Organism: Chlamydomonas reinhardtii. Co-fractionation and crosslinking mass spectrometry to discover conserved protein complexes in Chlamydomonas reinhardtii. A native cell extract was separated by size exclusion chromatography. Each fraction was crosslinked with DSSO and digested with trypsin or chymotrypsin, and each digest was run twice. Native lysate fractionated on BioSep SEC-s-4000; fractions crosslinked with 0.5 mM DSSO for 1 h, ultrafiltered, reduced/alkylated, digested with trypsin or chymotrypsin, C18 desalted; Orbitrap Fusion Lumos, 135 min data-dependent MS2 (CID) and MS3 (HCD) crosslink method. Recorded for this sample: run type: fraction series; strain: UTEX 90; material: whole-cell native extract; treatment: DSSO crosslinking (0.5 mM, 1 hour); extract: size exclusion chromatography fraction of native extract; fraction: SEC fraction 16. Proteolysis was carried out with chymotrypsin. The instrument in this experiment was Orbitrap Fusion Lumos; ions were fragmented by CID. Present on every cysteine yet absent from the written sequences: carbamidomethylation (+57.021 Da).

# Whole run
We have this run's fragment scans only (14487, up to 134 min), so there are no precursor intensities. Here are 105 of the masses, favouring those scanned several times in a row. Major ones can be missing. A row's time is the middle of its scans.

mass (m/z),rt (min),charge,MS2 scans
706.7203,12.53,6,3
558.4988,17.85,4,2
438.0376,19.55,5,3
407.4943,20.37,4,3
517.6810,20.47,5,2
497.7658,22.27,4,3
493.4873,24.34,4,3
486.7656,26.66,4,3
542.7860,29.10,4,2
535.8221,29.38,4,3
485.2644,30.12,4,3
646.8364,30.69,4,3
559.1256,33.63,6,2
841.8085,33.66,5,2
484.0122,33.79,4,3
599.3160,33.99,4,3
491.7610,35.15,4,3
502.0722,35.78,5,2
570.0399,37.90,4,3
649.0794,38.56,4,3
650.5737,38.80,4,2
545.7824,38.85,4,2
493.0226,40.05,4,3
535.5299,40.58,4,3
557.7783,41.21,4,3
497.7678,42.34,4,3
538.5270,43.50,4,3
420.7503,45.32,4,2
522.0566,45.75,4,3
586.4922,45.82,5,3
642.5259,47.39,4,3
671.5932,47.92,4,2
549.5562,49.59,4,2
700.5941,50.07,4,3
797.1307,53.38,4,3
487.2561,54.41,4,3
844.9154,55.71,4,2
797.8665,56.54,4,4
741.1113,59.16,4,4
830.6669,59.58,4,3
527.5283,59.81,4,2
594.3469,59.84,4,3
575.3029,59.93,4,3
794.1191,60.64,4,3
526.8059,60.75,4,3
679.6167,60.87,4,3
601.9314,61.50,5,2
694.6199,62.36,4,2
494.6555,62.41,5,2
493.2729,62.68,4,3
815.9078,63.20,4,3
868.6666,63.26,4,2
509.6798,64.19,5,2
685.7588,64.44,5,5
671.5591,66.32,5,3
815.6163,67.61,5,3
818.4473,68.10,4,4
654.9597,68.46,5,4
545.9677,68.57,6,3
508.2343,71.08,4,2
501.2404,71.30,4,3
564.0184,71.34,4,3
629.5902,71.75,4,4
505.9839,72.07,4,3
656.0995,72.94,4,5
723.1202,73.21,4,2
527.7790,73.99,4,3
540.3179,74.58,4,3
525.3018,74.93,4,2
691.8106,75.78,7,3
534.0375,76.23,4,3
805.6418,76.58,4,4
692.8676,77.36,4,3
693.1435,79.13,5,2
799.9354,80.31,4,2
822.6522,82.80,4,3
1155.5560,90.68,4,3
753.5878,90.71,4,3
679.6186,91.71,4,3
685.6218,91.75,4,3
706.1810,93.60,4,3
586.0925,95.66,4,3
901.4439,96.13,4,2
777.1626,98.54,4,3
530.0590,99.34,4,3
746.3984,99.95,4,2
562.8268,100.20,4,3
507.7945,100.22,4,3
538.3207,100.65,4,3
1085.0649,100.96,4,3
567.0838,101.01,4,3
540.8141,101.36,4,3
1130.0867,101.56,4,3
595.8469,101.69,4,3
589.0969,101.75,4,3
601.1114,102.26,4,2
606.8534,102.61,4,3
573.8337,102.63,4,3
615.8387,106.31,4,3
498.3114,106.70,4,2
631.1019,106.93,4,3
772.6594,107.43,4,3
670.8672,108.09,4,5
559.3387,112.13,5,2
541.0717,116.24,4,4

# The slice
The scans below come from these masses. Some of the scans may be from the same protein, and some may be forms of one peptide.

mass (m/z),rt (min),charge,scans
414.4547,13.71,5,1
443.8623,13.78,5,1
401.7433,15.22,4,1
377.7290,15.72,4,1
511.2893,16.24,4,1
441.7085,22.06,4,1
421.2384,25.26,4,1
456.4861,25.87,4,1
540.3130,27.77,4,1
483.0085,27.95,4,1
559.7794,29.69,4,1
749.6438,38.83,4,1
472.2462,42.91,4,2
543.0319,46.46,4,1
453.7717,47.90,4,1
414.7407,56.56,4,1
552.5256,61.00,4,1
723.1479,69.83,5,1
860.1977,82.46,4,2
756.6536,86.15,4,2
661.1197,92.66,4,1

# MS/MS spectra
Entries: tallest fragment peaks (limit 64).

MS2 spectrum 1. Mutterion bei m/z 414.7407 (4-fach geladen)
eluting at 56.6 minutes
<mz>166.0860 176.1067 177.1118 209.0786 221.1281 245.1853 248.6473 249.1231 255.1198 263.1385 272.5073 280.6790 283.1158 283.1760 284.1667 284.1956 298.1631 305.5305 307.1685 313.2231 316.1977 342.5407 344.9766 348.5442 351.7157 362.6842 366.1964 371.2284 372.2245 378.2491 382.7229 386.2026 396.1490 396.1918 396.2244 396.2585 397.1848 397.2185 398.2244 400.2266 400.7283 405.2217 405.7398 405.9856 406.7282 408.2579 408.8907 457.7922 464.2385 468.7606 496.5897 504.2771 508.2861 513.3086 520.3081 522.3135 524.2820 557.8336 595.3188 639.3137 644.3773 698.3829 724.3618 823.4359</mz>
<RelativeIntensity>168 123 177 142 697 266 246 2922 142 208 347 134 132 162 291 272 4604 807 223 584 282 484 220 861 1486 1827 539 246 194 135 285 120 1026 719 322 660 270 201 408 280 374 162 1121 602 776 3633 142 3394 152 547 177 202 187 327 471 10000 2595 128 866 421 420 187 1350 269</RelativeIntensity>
Sequence: EGKNLAEVIAAGRSKL
Probability: 0.90
Not ruled out: none
Protein: Uncharacterized protein (CHLRE_02g143050v5, A8J0R4)
Peak labels:
y10++: 522.31
b6-H2O++: 298.16
y8++: 408.26
y9++: 457.79
b5-H2O: 524.28
b7-H2O++: 362.68
y7++: 351.72
b7-H2O: 724.36
b6-H2O: 595.32
y10+++: 348.54
y9+++: 305.53
b9-H2O++: 468.76
y8+++: 272.51
y10-H2O++: 513.31
y6++: 316.20
int. VIA: 284.20
b8-H2O: 823.44
b6++: 307.17
b5-NH3++: 263.14
b10-H2O++: 504.28
y11+++: 372.22
y5++: 280.68
y11++: 557.83

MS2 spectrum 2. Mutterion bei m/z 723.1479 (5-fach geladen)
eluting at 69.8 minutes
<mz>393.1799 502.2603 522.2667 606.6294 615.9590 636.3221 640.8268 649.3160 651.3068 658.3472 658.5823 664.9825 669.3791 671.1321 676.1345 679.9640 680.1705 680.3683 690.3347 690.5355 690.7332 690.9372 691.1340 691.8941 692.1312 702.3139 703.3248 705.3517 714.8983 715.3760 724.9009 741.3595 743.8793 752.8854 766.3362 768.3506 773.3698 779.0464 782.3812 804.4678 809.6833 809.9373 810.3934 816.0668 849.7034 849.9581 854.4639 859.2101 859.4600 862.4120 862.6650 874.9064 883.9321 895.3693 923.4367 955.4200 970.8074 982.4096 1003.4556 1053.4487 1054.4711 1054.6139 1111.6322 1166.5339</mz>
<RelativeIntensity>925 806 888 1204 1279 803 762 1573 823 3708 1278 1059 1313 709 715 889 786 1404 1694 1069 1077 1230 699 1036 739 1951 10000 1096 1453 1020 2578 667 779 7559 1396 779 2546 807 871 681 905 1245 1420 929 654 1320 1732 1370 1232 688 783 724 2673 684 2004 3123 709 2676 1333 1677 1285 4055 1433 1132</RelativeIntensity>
Sequence: RNSETNPEKRCYPGGVFDPLKLASEDEERAF
Probability: 0.90
Not ruled out: none
Protein: Chlorophyll a-b binding protein CP29 (Lhcb4, Q93WD2)
Peak labels:
b18+++: 703.32
y13++: 752.89
y8: 982.41
y15++: 883.93
b20+++: 773.37
b16++: 923.44
b6: 702.31
y9: 1053.45
y14++: 810.39
y6: 766.34
b16+++: 615.96
y10: 1166.53
b17+++: 664.98
b21+++: 816.07
y4: 522.27
y5: 651.31
y13+++: 502.26
y13-H2O++: 743.88
b12++: 768.35
y25+++: 970.81
y7: 895.37

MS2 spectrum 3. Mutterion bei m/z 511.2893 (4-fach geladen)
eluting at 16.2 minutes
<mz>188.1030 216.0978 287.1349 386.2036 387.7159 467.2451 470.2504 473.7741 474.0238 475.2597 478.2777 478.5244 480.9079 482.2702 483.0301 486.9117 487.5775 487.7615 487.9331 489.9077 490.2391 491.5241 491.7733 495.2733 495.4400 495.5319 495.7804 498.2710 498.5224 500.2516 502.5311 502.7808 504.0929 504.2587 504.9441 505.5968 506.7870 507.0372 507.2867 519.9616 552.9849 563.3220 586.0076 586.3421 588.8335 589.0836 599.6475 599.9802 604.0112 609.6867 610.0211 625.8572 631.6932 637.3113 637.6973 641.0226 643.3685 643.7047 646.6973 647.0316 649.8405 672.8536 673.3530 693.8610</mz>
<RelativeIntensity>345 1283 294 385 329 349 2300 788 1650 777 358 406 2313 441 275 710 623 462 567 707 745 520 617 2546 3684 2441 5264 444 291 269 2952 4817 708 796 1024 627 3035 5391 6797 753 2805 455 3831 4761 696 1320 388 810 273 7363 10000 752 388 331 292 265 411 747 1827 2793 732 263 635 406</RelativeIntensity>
Sequence: NTAVVIGHNGNIIGKHRKN
Probability: 0.45
Not ruled out: RRRASSSRSPASLSRSPLA (confidence 0.05)
Protein: Beta-ureidopropionase (CHLRE_01g022650v5, A8HPY4), if the peptide is right
Peak labels (top candidate):
y17+++ M+1: 610.02
y17+++: 609.69
p-NH3++++ M+1: 507.29
p-NH3++++: 507.04
y16+++ M+1: 586.34
y16+++: 586.01
p-H2O++++: 506.79
y15+++: 552.98
b2: 216.10
y14+++: 519.96
y11++: 625.86
y18+++ M+1: 643.70
y13+++: 482.27
y18+++: 643.37
b4: 386.20
a2: 188.10
b8-H2O++: 387.72
b3: 287.13

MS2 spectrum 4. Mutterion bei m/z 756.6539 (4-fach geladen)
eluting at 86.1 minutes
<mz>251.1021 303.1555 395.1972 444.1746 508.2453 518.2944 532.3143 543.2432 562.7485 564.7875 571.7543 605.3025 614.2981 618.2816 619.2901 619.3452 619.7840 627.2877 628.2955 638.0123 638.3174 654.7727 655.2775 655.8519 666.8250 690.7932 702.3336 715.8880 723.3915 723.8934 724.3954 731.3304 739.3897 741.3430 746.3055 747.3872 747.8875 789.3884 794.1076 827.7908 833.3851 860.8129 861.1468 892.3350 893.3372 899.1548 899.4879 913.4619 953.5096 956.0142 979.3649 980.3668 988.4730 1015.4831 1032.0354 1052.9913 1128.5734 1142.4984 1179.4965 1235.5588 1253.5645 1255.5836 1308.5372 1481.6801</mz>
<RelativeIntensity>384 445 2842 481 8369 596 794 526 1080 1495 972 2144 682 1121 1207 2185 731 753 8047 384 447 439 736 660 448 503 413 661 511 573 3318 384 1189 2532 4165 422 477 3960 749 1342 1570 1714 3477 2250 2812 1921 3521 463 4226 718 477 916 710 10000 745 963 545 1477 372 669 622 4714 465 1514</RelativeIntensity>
Sequence: AVVGDGFNTIRTGRANPAILDKITVDYF
Probability: 0.90
Not ruled out: none
Protein: Ribosome-recycling factor, chloroplastic (CHLRE_03g156050v5, A0A2K3DW10)
Peak labels:
b27+++: 953.51
b26+++ M+1: 899.49
b25+++ M+1: 861.15
b26+++: 899.15
b25+++: 860.81
b24+++: 827.79
b23+++: 794.11
b19++: 956.01
y4: 543.24
y3: 444.17

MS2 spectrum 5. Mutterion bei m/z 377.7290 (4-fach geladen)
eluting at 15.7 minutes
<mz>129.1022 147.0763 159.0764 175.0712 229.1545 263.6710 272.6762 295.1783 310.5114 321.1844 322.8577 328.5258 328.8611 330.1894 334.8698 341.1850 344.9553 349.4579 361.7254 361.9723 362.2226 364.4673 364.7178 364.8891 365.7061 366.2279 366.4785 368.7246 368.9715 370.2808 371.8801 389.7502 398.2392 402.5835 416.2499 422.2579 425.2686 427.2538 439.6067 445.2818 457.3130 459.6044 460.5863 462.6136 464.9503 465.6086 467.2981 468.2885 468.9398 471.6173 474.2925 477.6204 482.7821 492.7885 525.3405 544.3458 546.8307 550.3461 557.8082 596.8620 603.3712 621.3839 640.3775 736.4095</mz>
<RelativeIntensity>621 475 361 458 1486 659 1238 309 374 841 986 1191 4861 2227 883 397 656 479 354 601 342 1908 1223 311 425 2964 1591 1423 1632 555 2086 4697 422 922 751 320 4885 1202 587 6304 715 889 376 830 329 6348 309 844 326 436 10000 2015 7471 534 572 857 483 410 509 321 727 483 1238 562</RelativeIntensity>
Sequence: SSKLKDAPRPAKPL
Probability: 0.99
Not ruled out: none
Protein: Phytoene dehydrogenase (PDS, Q6J213)
Peak labels:
y13+++: 474.29
y9++: 482.78
y12+++: 445.28
y8++: 425.27
y7++: 389.75
b6++: 330.19
y2: 229.15
b5++: 272.68
b12++: 640.38
b12+++: 427.25
b9+++: 328.53
y11+++: 402.58
b13+++: 459.60
b5: 544.35
b6-H2O++: 321.18
b4: 416.25
y11++: 603.37
int. SKLK: 457.31
b5-H2O++: 263.67
y5: 525.34
int. KLK: 370.28
y10++: 546.83
a2: 147.08
b2: 175.07
b7++: 365.71
b4-H2O: 398.24
int. PRPAK: 550.35
y10+++: 364.89

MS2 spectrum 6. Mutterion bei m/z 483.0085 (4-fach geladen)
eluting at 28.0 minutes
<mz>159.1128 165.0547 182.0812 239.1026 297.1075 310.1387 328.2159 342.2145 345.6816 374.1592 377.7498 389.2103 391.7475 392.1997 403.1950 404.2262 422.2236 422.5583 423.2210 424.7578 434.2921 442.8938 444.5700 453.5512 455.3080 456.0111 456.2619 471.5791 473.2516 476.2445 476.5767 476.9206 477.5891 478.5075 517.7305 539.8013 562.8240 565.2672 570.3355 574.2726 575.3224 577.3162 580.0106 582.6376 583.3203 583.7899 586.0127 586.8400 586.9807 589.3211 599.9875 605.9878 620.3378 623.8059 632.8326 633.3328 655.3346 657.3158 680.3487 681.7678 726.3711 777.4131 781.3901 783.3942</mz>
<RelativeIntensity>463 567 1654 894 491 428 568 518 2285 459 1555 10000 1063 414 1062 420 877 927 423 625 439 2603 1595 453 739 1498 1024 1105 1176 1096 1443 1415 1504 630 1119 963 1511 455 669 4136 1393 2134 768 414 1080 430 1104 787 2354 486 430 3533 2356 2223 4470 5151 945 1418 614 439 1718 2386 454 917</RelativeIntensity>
Sequence: ARVKDIVLNDDGSVKHY
Probability: 0.99
Not ruled out: none
Protein: Phytoene dehydrogenase (PDS, Q6J213)
Peak labels:
y5: 633.33
y10++: 574.27
b11++: 620.34
y6++: 345.68
y11++: 623.81
y1: 182.08
b10++: 562.82
y9++: 517.73
b16+++: 583.32
b7++: 391.75
y7++: 403.20
b4: 455.31
b5: 570.34
p-H2O++++: 478.51
y12++: 680.35
b6++: 342.21
y10-H2O++: 565.27

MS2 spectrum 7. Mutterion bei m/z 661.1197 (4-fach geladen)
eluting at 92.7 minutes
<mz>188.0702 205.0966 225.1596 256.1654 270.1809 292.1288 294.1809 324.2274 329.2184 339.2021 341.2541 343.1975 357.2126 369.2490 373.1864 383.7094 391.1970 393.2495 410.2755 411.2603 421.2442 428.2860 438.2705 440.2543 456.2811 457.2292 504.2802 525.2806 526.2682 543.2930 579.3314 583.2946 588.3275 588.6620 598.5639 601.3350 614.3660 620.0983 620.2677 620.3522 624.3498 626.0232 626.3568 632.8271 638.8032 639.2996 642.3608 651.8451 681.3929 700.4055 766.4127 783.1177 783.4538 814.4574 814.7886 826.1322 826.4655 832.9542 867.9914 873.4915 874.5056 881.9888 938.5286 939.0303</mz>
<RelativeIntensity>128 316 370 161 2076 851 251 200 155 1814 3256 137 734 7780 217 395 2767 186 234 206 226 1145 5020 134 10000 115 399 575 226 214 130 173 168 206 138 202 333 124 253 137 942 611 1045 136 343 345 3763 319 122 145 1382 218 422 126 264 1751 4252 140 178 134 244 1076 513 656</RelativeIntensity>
Sequence: SIERNPPIEEVIKTGVIPKFVEF
Probability: 0.90
Not ruled out: none
Protein: Importin subunit alpha (CHLRE_04g215850v5, A8J9Q1)
Peak labels:
b22+++ M+1: 826.47
b22+++: 826.13
y6: 766.41
b16++: 881.99
b17+++ M+1: 626.36
y11-NH3++: 624.35
b17++ M+1: 939.03
b17+++: 626.02
b17++: 938.53
b21+++ M+1: 783.45
y6++: 383.71
y21+++ M+1: 814.79
b21+++: 783.12
b16+++ M+1: 588.66
y15++: 867.99
b10++: 583.29
b16+++: 588.33
b11++: 632.83
y7++: 440.25
y21+++: 814.46
y18+++: 681.39

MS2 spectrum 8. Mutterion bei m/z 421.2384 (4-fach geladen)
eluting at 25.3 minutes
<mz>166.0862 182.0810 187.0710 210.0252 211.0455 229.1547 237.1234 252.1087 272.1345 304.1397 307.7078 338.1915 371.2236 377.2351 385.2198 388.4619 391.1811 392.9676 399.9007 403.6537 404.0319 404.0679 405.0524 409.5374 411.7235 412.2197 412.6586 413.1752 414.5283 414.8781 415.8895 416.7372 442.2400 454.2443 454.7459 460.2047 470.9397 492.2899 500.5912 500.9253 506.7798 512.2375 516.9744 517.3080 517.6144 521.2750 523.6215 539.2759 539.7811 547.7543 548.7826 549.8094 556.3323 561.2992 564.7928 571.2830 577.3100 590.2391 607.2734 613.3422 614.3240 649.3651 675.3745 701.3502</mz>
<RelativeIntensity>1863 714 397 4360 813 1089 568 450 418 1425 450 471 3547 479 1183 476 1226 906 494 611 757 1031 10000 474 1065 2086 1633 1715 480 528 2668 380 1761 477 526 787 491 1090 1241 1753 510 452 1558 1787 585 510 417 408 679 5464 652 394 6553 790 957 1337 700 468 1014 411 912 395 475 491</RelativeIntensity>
Sequence: RDIGEPIKRRAEEL
Probability: 0.90
Not ruled out: none
Protein: Uncharacterized protein (CHLRE_10g439900v5, A0A2K3DAF7)
Peak labels:
y9++: 556.33
y9+++: 371.22
b4: 442.24
b5: 571.28
b3: 385.22
b13+++: 517.61
y12+++: 470.94
b2: 272.13
y11++: 649.37
p-H2O++++: 416.74

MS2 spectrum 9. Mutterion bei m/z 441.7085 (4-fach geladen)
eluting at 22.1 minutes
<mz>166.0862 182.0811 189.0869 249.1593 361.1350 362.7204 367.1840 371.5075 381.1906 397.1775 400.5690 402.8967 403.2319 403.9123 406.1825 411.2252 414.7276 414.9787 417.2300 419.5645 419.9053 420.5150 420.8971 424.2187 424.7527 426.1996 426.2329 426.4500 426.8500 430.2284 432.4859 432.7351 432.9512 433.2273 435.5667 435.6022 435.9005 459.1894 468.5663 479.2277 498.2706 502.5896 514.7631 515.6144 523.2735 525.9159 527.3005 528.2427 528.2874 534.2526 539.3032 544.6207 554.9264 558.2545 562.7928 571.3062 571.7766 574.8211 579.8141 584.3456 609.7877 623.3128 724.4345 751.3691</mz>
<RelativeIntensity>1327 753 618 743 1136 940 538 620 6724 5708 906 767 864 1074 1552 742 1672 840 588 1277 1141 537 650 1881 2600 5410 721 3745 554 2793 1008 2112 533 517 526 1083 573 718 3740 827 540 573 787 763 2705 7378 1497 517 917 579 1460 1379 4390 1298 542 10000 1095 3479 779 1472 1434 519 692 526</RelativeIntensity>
Sequence: TSGDGKPAHKDFGHFY
Probability: 0.90
Not ruled out: none
Protein: Beta-ureidopropionase (CHLRE_01g022650v5, A8HPY4)
Peak labels:
y14+++: 525.92
int. HKD: 381.19
b9++: 426.20
y15+++: 554.93
y12+++: 468.57
y10++: 609.79
b4: 361.14
b14+++: 479.23
y1: 182.08
b2: 189.09

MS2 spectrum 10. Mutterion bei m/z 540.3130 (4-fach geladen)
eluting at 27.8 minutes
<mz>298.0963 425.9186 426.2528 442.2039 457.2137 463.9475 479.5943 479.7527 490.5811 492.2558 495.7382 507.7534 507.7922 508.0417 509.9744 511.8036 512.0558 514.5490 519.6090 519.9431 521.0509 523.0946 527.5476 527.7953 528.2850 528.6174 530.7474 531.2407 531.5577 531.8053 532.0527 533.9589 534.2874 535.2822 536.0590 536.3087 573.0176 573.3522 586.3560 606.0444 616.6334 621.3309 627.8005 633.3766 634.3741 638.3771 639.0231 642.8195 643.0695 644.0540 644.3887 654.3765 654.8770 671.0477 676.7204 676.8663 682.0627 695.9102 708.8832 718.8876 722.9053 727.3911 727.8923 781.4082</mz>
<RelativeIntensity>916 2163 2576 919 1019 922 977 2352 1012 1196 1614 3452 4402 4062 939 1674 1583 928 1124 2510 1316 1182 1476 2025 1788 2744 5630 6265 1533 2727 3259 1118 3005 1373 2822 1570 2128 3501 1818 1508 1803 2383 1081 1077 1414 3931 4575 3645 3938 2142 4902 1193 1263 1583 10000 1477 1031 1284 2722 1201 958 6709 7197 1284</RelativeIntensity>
Sequence: NNNVLSKIPKAQPPAPKKVD
Probability: 0.90
Not ruled out: none
Protein: Reticulon-like protein (CHLRE_06g308950v5, A0A2K3DRI8)
Peak labels:
y18+++ M+1: 644.39
y12++: 638.38
y16+++ M+1: 573.35
p-NH3++++: 536.06
y8++: 426.25
y12+++: 425.92
y18+++: 644.05
y16+++: 573.02
y5: 586.36
y19++++: 511.80
y19++++ M+1: 512.06
p-NH3++++ M+1: 536.31
y17+++: 606.04
b12++ M+1: 654.88
b12++: 654.38
y19+++: 682.06
b4: 442.20

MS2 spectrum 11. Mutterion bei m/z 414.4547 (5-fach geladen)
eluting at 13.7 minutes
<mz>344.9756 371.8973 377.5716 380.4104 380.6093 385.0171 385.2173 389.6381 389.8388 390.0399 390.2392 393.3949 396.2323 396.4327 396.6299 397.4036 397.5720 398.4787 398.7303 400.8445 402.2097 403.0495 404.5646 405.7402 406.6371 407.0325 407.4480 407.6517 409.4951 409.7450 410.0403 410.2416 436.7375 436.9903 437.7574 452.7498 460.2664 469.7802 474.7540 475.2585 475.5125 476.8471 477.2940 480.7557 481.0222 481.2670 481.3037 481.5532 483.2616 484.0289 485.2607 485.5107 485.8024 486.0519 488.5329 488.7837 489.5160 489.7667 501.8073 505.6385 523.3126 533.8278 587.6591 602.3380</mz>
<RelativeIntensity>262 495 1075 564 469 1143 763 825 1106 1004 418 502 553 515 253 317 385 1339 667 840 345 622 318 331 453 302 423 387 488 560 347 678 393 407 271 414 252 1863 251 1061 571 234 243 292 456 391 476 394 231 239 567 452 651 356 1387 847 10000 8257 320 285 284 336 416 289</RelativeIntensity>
Sequence: RLVRNGLEKKVEKSRKQ
Probability: 0.60
Not ruled out: none
Protein: 40S ribosomal protein S24 (CHLRE_10g456200v5, A8I0I1), if the peptide is right
Peak labels:
b8++: 469.78
y9+++: 377.57
b9++: 533.83
y8++: 501.81
y7++: 437.76

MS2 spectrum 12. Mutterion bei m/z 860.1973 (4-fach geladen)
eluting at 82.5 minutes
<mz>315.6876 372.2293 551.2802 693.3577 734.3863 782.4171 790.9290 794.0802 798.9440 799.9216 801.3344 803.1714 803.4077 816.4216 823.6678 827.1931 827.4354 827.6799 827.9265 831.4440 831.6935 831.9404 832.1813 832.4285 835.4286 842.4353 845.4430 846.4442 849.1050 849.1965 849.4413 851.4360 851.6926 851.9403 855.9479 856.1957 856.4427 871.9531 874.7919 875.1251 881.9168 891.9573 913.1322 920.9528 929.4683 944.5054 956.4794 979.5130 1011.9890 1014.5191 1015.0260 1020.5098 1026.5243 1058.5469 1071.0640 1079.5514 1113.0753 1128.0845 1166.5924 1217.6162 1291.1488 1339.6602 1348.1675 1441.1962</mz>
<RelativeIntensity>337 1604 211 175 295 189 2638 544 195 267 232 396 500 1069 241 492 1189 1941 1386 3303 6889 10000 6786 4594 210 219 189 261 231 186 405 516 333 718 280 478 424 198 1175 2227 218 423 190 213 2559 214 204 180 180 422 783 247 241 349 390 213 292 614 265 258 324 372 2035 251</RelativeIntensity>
Sequence: DKTSLRDIERAIQESDIGINPNNDGERIRL
Probability: 0.90
Not ruled out: none
Protein: Ribosome-recycling factor, chloroplastic (CHLRE_03g156050v5, A0A2K3DW10)
Peak labels:
y29++++ M+2: 831.94
y29++++ M+1: 831.69
y29++++: 831.44
y14++: 790.93
b16++: 929.47
y23+++ M+1: 875.13
b24++: 1348.17
y6++: 372.23
y23+++: 874.79
b7: 816.42
b18++ M+1: 1015.03
b20++: 1128.08
y21+++: 794.08
p-NH3++++ M+1: 856.20
p-NH3++++ M+2: 856.44
y16++: 891.96
b18++: 1014.52
b19++: 1071.06
b24-NH3++: 1339.66
b9: 1058.55
y13++: 734.39
p-NH3++++: 855.95
y10-NH3: 1166.59
b26++: 1441.20
y18++: 1020.51
b16-NH3++: 920.95
y17++: 956.48
b15++: 871.95
y24+++: 913.13
y14-NH3++: 782.42
y18-NH3++: 1011.99

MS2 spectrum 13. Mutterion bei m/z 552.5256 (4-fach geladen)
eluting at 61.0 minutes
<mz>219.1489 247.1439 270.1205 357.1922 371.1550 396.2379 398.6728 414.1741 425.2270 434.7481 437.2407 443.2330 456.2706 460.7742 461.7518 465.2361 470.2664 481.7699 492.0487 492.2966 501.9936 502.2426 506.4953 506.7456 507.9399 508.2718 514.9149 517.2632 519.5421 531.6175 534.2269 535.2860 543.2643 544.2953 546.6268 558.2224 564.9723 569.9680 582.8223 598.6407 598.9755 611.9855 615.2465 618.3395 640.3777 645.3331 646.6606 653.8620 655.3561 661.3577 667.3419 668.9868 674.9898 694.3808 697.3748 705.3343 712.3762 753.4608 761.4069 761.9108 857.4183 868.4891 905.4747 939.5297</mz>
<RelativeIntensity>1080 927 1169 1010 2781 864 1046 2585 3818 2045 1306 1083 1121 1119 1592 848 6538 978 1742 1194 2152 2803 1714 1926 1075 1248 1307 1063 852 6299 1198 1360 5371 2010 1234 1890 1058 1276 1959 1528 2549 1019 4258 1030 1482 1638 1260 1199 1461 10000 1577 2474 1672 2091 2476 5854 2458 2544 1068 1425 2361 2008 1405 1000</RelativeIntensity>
Sequence: LAPIRAAEAAEAAASGAAGGSGSGGH
Probability: 0.90
Not ruled out: none
Protein: non-specific serine/threonine protein kinase (CHLRE_14g619166v5, A0A2K3CXV1)
Peak labels:
y8: 615.25
y5: 414.17
b15++: 697.37
b12++: 582.82
y24++++ M+1: 506.75
y7: 558.22
y24++++: 506.50
y24+++: 674.99
b17++ M+1: 761.91
b14++: 653.86
y3: 270.12
b17++: 761.41
y11-H2O++: 398.67
b13++: 618.34

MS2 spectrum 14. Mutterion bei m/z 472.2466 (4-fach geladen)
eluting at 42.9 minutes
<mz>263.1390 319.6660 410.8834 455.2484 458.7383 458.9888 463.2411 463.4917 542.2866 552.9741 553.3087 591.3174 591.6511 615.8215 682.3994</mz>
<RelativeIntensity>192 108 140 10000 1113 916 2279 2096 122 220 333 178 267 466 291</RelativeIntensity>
Sequence: ERLAGEFDKLSTTQKY
Probability: 0.60
Not ruled out: none
Protein: Methyltransferase (CHLRE_12g500500v5, A0A2K3D3B1), if the peptide is right
Peak labels:
y10++: 615.82
y10+++: 410.88
y9++: 542.29
b6-H2O++: 319.67

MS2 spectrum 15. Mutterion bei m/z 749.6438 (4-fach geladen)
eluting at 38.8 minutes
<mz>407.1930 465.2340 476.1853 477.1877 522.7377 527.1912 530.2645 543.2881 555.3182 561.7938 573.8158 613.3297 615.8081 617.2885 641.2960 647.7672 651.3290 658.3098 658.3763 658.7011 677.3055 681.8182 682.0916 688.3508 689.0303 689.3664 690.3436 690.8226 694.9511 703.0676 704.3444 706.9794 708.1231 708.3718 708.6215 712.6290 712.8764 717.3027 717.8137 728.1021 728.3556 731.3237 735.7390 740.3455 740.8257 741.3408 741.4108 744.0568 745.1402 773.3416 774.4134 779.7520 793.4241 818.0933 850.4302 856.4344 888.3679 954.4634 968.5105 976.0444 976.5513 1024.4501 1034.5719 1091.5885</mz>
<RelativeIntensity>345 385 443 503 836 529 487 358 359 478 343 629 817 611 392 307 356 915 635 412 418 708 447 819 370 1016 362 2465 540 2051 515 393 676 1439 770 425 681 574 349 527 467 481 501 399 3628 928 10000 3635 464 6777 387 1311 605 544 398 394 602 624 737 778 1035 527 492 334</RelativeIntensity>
Sequence: SLARDDDDRPGKIGAAGGRRTVLPPGAEF at M+1
Probability: 0.90
Not ruled out: none
Protein: Eukaryotic translation initiation factor 2A (CHLRE_08g375900v5, A0A2K3DHP9)
Peak labels:
y22+++: 741.41
b7: 773.34
y21+++: 703.07
y23+++: 779.75
y20++ M+1: 976.55
b20+++ M+1: 689.37
b6: 658.31
b9++: 522.74
y20++: 976.04
y6: 617.29
b23+++: 793.42
b8: 888.37
y24+++: 818.09
p-NH3++++: 745.14
y25+++: 856.43
b20+++: 689.03
b5: 543.29

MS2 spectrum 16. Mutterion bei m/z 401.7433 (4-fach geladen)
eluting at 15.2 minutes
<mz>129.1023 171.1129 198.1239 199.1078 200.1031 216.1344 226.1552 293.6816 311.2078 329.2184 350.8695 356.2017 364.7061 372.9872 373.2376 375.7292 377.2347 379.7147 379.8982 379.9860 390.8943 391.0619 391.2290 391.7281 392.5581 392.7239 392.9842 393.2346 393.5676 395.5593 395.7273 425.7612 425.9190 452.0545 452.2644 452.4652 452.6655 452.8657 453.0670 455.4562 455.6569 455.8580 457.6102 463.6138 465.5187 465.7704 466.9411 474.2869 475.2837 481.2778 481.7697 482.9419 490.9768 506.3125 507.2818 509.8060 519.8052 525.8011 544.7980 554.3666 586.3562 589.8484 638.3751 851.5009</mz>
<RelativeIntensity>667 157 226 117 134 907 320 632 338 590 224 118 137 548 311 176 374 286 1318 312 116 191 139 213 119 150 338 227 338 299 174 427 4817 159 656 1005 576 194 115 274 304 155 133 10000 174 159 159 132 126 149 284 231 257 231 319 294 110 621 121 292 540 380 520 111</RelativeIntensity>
Against scan 10, the neutral mass is about 554.28 Da lighter. Recurring here: scan 10's y5, y12++ and y12+++. Moved by the same mass, divided by the ion's charge: that scan's b12++ to 377.23 (b7++ here).
Sequence: SKIPKAQPPAPKKVD
Probability: 0.99
Not ruled out: none
Protein: Reticulon-like protein (CHLRE_06g308950v5, A0A2K3DRI8)
Peak labels:
y13+++: 463.61
y12+++: 425.92
b2: 216.13
y5++: 293.68
y10++: 525.80
b3: 329.22
y5: 586.36
y12++: 638.38
b8++: 425.76
y11++: 589.85
b7++: 377.23
b3-H2O: 311.21
y11+++: 393.57
int. PK: 226.16
y14++++: 379.99
b10++: 509.81
b5: 554.37
y9-NH3++: 481.77
b14+++: 490.98
y14+++: 506.31
b2-H2O: 198.12
y10+++: 350.87
b9-NH3++: 465.77
y9-H2O++: 481.28
int. AQ: 200.10
b9++: 474.29
b2-NH3: 199.11
y8: 851.50

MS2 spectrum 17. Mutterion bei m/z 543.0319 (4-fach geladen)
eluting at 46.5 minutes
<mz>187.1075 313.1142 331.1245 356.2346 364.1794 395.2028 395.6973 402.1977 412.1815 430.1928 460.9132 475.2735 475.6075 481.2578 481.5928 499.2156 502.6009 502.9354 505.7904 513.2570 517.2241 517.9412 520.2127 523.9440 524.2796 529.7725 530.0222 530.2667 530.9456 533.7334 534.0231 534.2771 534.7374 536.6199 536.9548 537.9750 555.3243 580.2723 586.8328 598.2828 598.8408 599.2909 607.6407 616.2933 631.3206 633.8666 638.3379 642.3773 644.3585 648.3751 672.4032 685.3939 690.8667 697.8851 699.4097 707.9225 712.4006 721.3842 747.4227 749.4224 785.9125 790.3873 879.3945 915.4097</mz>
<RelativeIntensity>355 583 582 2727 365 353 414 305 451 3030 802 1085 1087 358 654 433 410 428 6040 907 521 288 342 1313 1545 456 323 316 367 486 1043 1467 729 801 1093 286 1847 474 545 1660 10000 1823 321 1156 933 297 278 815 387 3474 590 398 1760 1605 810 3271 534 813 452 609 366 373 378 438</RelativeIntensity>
Sequence: TNARVRLLM(+15.99)TPGDQGFRGY at M+1
Probability: 0.60
Not ruled out: none
Protein: 40S ribosomal protein S6 (CHLRE_09g400650v5, A8J1G8), if the peptide is right
Peak labels:
y5: 599.29
b14+++ M+1: 524.28
b14+++: 523.94
b13++: 721.38
b13+++ M+1: 481.59
b10++: 586.83
y6++: 364.18
b13+++: 481.26
y3: 395.20

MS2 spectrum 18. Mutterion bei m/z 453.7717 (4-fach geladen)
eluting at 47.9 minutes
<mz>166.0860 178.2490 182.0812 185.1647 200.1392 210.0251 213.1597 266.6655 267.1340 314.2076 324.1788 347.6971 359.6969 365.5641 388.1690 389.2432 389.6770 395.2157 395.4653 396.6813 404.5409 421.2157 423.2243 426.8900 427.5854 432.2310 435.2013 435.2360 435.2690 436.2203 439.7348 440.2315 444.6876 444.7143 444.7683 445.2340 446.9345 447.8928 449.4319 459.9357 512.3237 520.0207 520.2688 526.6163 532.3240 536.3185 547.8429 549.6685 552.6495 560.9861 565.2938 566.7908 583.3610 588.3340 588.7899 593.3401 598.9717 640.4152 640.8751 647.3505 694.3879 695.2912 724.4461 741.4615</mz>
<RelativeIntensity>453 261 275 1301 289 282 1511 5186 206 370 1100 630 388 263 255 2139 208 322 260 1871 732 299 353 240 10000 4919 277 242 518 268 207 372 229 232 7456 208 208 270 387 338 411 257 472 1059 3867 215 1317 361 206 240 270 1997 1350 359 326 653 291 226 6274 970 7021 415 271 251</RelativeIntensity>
Sequence: KRVVRLDGVAADPLRF
Probability: 0.90
Not ruled out: none
Protein: Uncharacterized protein (CHLRE_10g439900v5, A0A2K3DAF7)
Peak labels:
b12+++: 427.59
b12++: 640.88
y4++: 266.67
y4: 532.32
b11+++: 389.24
b11++: 583.36
b10++: 547.84
y5++: 324.18
y5: 647.35
y3: 435.27
y1: 166.09
b9++: 512.32
y6++: 359.70
b15+++: 549.67
b13+++: 459.94
y7++: 395.22
b10+++: 365.56

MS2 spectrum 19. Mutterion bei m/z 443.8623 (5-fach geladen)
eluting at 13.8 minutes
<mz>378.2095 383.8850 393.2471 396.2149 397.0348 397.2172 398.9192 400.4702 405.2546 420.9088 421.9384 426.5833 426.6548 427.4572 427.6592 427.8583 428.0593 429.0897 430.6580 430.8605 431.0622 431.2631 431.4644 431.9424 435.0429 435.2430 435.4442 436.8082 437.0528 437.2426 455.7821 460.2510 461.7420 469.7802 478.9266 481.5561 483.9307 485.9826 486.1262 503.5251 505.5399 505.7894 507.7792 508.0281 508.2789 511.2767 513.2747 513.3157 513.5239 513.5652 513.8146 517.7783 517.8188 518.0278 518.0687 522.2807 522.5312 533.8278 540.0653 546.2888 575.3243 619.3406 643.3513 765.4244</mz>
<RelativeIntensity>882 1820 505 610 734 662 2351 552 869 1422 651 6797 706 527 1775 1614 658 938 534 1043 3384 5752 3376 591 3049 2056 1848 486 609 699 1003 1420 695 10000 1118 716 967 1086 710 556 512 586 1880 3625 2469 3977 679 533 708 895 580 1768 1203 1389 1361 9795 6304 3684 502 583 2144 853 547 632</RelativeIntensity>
Sequence: RLVRNGLEKKVEKSRKQM(+15.99)
Probability: 0.85
Not ruled out: none
Protein: 40S ribosomal protein S24 (CHLRE_10g456200v5, A8I0I1)
Peak labels:
b8++: 469.78
y10+++: 426.58
p-CH4SO^5 M+1: 431.26
y8++: 511.28
b9++: 533.83
p-CH4SO^5: 431.06
p-CH4SO^5 M+2: 431.46
b10+++: 398.92
y9++: 575.32
y9+++: 383.89
b7++: 405.25
y7++: 461.74
y6++: 397.22
b11+++: 431.94

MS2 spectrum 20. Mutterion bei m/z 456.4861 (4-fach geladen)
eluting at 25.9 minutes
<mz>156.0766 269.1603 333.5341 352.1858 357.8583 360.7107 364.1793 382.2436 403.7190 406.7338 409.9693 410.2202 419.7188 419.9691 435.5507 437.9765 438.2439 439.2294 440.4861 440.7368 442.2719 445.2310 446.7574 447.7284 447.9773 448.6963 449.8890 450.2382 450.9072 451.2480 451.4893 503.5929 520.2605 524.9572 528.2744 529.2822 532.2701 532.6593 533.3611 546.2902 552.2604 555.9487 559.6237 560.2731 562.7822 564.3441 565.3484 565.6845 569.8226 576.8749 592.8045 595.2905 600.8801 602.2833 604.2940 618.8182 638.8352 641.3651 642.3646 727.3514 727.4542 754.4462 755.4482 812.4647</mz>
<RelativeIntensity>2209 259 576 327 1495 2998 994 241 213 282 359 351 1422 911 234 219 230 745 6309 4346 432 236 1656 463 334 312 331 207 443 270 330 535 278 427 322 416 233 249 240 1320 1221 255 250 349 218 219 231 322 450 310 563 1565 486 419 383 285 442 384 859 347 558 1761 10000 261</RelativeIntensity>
Sequence: not identified

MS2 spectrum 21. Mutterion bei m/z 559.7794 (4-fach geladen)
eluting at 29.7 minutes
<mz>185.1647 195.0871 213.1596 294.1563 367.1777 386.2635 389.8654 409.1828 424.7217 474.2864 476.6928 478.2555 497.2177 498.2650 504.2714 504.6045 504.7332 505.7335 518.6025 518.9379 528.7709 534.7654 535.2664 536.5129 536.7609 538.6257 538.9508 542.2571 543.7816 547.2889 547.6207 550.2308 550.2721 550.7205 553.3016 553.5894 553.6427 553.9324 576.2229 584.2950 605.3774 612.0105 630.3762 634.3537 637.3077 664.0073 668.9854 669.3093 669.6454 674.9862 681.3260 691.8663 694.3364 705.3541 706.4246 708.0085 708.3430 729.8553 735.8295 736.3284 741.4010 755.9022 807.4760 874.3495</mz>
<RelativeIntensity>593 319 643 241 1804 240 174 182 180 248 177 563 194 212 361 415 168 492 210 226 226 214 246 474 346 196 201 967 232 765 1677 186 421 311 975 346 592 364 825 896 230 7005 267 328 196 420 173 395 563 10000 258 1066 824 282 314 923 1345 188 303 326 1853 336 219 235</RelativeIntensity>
Sequence: IVGGHQANAGYPDGM(+15.99)KSIRTF at M+1
Probability: 0.90
Not ruled out: none
Protein: Glyoxal or galactose oxidase (CHLRE_06g306000v5, A0A2K3DRB5)
Peak labels:
y19+++: 674.99
y20+++ M+1: 708.34
y20+++: 708.01
y10++: 584.30
y12++: 694.34
b2: 213.16
a2: 185.16
y8++: 478.26
b14++: 669.31
b11++ M+1: 535.27
b11++: 534.77
y13++: 729.86
b9++: 424.72
y10+++: 389.87

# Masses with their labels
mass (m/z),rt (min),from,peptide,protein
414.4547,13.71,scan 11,RLVRNGLEKKVEKSRKQ (uncertain),"40S ribosomal protein S24 (A8I0I1), if the peptide is right"
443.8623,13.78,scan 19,RLVRNGLEKKVEKSRKQM(+15.99),40S ribosomal protein S24 (A8I0I1)
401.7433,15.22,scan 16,SKIPKAQPPAPKKVD,Reticulon-like protein (A0A2K3DRI8)
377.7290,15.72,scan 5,SSKLKDAPRPAKPL,PDS
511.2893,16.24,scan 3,NTAVVIGHNGNIIGKHRKN (only a guess),"Beta-ureidopropionase (A8HPY4), if the peptide is right"
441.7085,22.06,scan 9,TSGDGKPAHKDFGHFY,Beta-ureidopropionase (A8HPY4)
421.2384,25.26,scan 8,RDIGEPIKRRAEEL,Uncharacterized protein (A0A2K3DAF7)
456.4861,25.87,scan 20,unknown,-
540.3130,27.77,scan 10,NNNVLSKIPKAQPPAPKKVD,Reticulon-like protein (A0A2K3DRI8)
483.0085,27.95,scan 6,ARVKDIVLNDDGSVKHY,PDS
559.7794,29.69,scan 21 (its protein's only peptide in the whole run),IVGGHQANAGYPDGM(+15.99)KSIRTF at M+1,Glyoxal or galactose oxidase (A0A2K3DRB5) (rests on one peptide)
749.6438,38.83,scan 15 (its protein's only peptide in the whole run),SLARDDDDRPGKIGAAGGRRTVLPPGAEF at M+1,Eukaryotic translation initiation factor 2A (A0A2K3DHP9) (rests on one peptide)
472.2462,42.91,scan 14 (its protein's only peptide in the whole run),ERLAGEFDKLSTTQKY (uncertain),"Methyltransferase (A0A2K3D3B1), if the peptide is right (rests on one peptide)"
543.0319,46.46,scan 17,TNARVRLLM(+15.99)TPGDQGFRGY at M+1 (uncertain),"40S ribosomal protein S6 (A8J1G8), if the peptide is right"
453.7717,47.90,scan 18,KRVVRLDGVAADPLRF,Uncharacterized protein (A0A2K3DAF7)
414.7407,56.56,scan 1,EGKNLAEVIAAGRSKL,Uncharacterized protein (A8J0R4)
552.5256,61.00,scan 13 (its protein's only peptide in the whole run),LAPIRAAEAAEAAASGAAGGSGSGGH,non-specific serine/threonine protein kinase (A0A2K3CXV1) (rests on one peptide)
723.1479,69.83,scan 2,RNSETNPEKRCYPGGVFDPLKLASEDEERAF,Lhcb4
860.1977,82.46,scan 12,DKTSLRDIERAIQESDIGINPNNDGERIRL,"Ribosome-recycling factor, chloroplastic (A0A2K3DW10)"
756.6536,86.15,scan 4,AVVGDGFNTIRTGRANPAILDKITVDYF,"Ribosome-recycling factor, chloroplastic (A0A2K3DW10)"
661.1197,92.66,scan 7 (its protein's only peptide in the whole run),SIERNPPIEEVIKTGVIPKFVEF,Importin subunit alpha (A8J9Q1) (rests on one peptide)

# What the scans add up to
- Scans 4 and 12: 2 peptides of Ribosome-recycling factor, chloroplastic (CHLRE_03g156050v5, A0A2K3DW10). These scans cover residues 106-133 and 159-188 of its 269 residues.
- Scans 5 and 6: 2 peptides of Phytoene dehydrogenase (PDS, Q6J213). These scans cover residues 61-74 and 308-324 of its 564 residues.
- Scans 8 and 18: 2 peptides of Uncharacterized protein (CHLRE_10g439900v5, A0A2K3DAF7). These scans cover residues 474-489 and 822-835 of its 1124 residues.
- Scans 10 and 16: 2 peptides of Reticulon-like protein (CHLRE_06g308950v5, A0A2K3DRI8). These scans cover residues 190-209 of its 209 residues.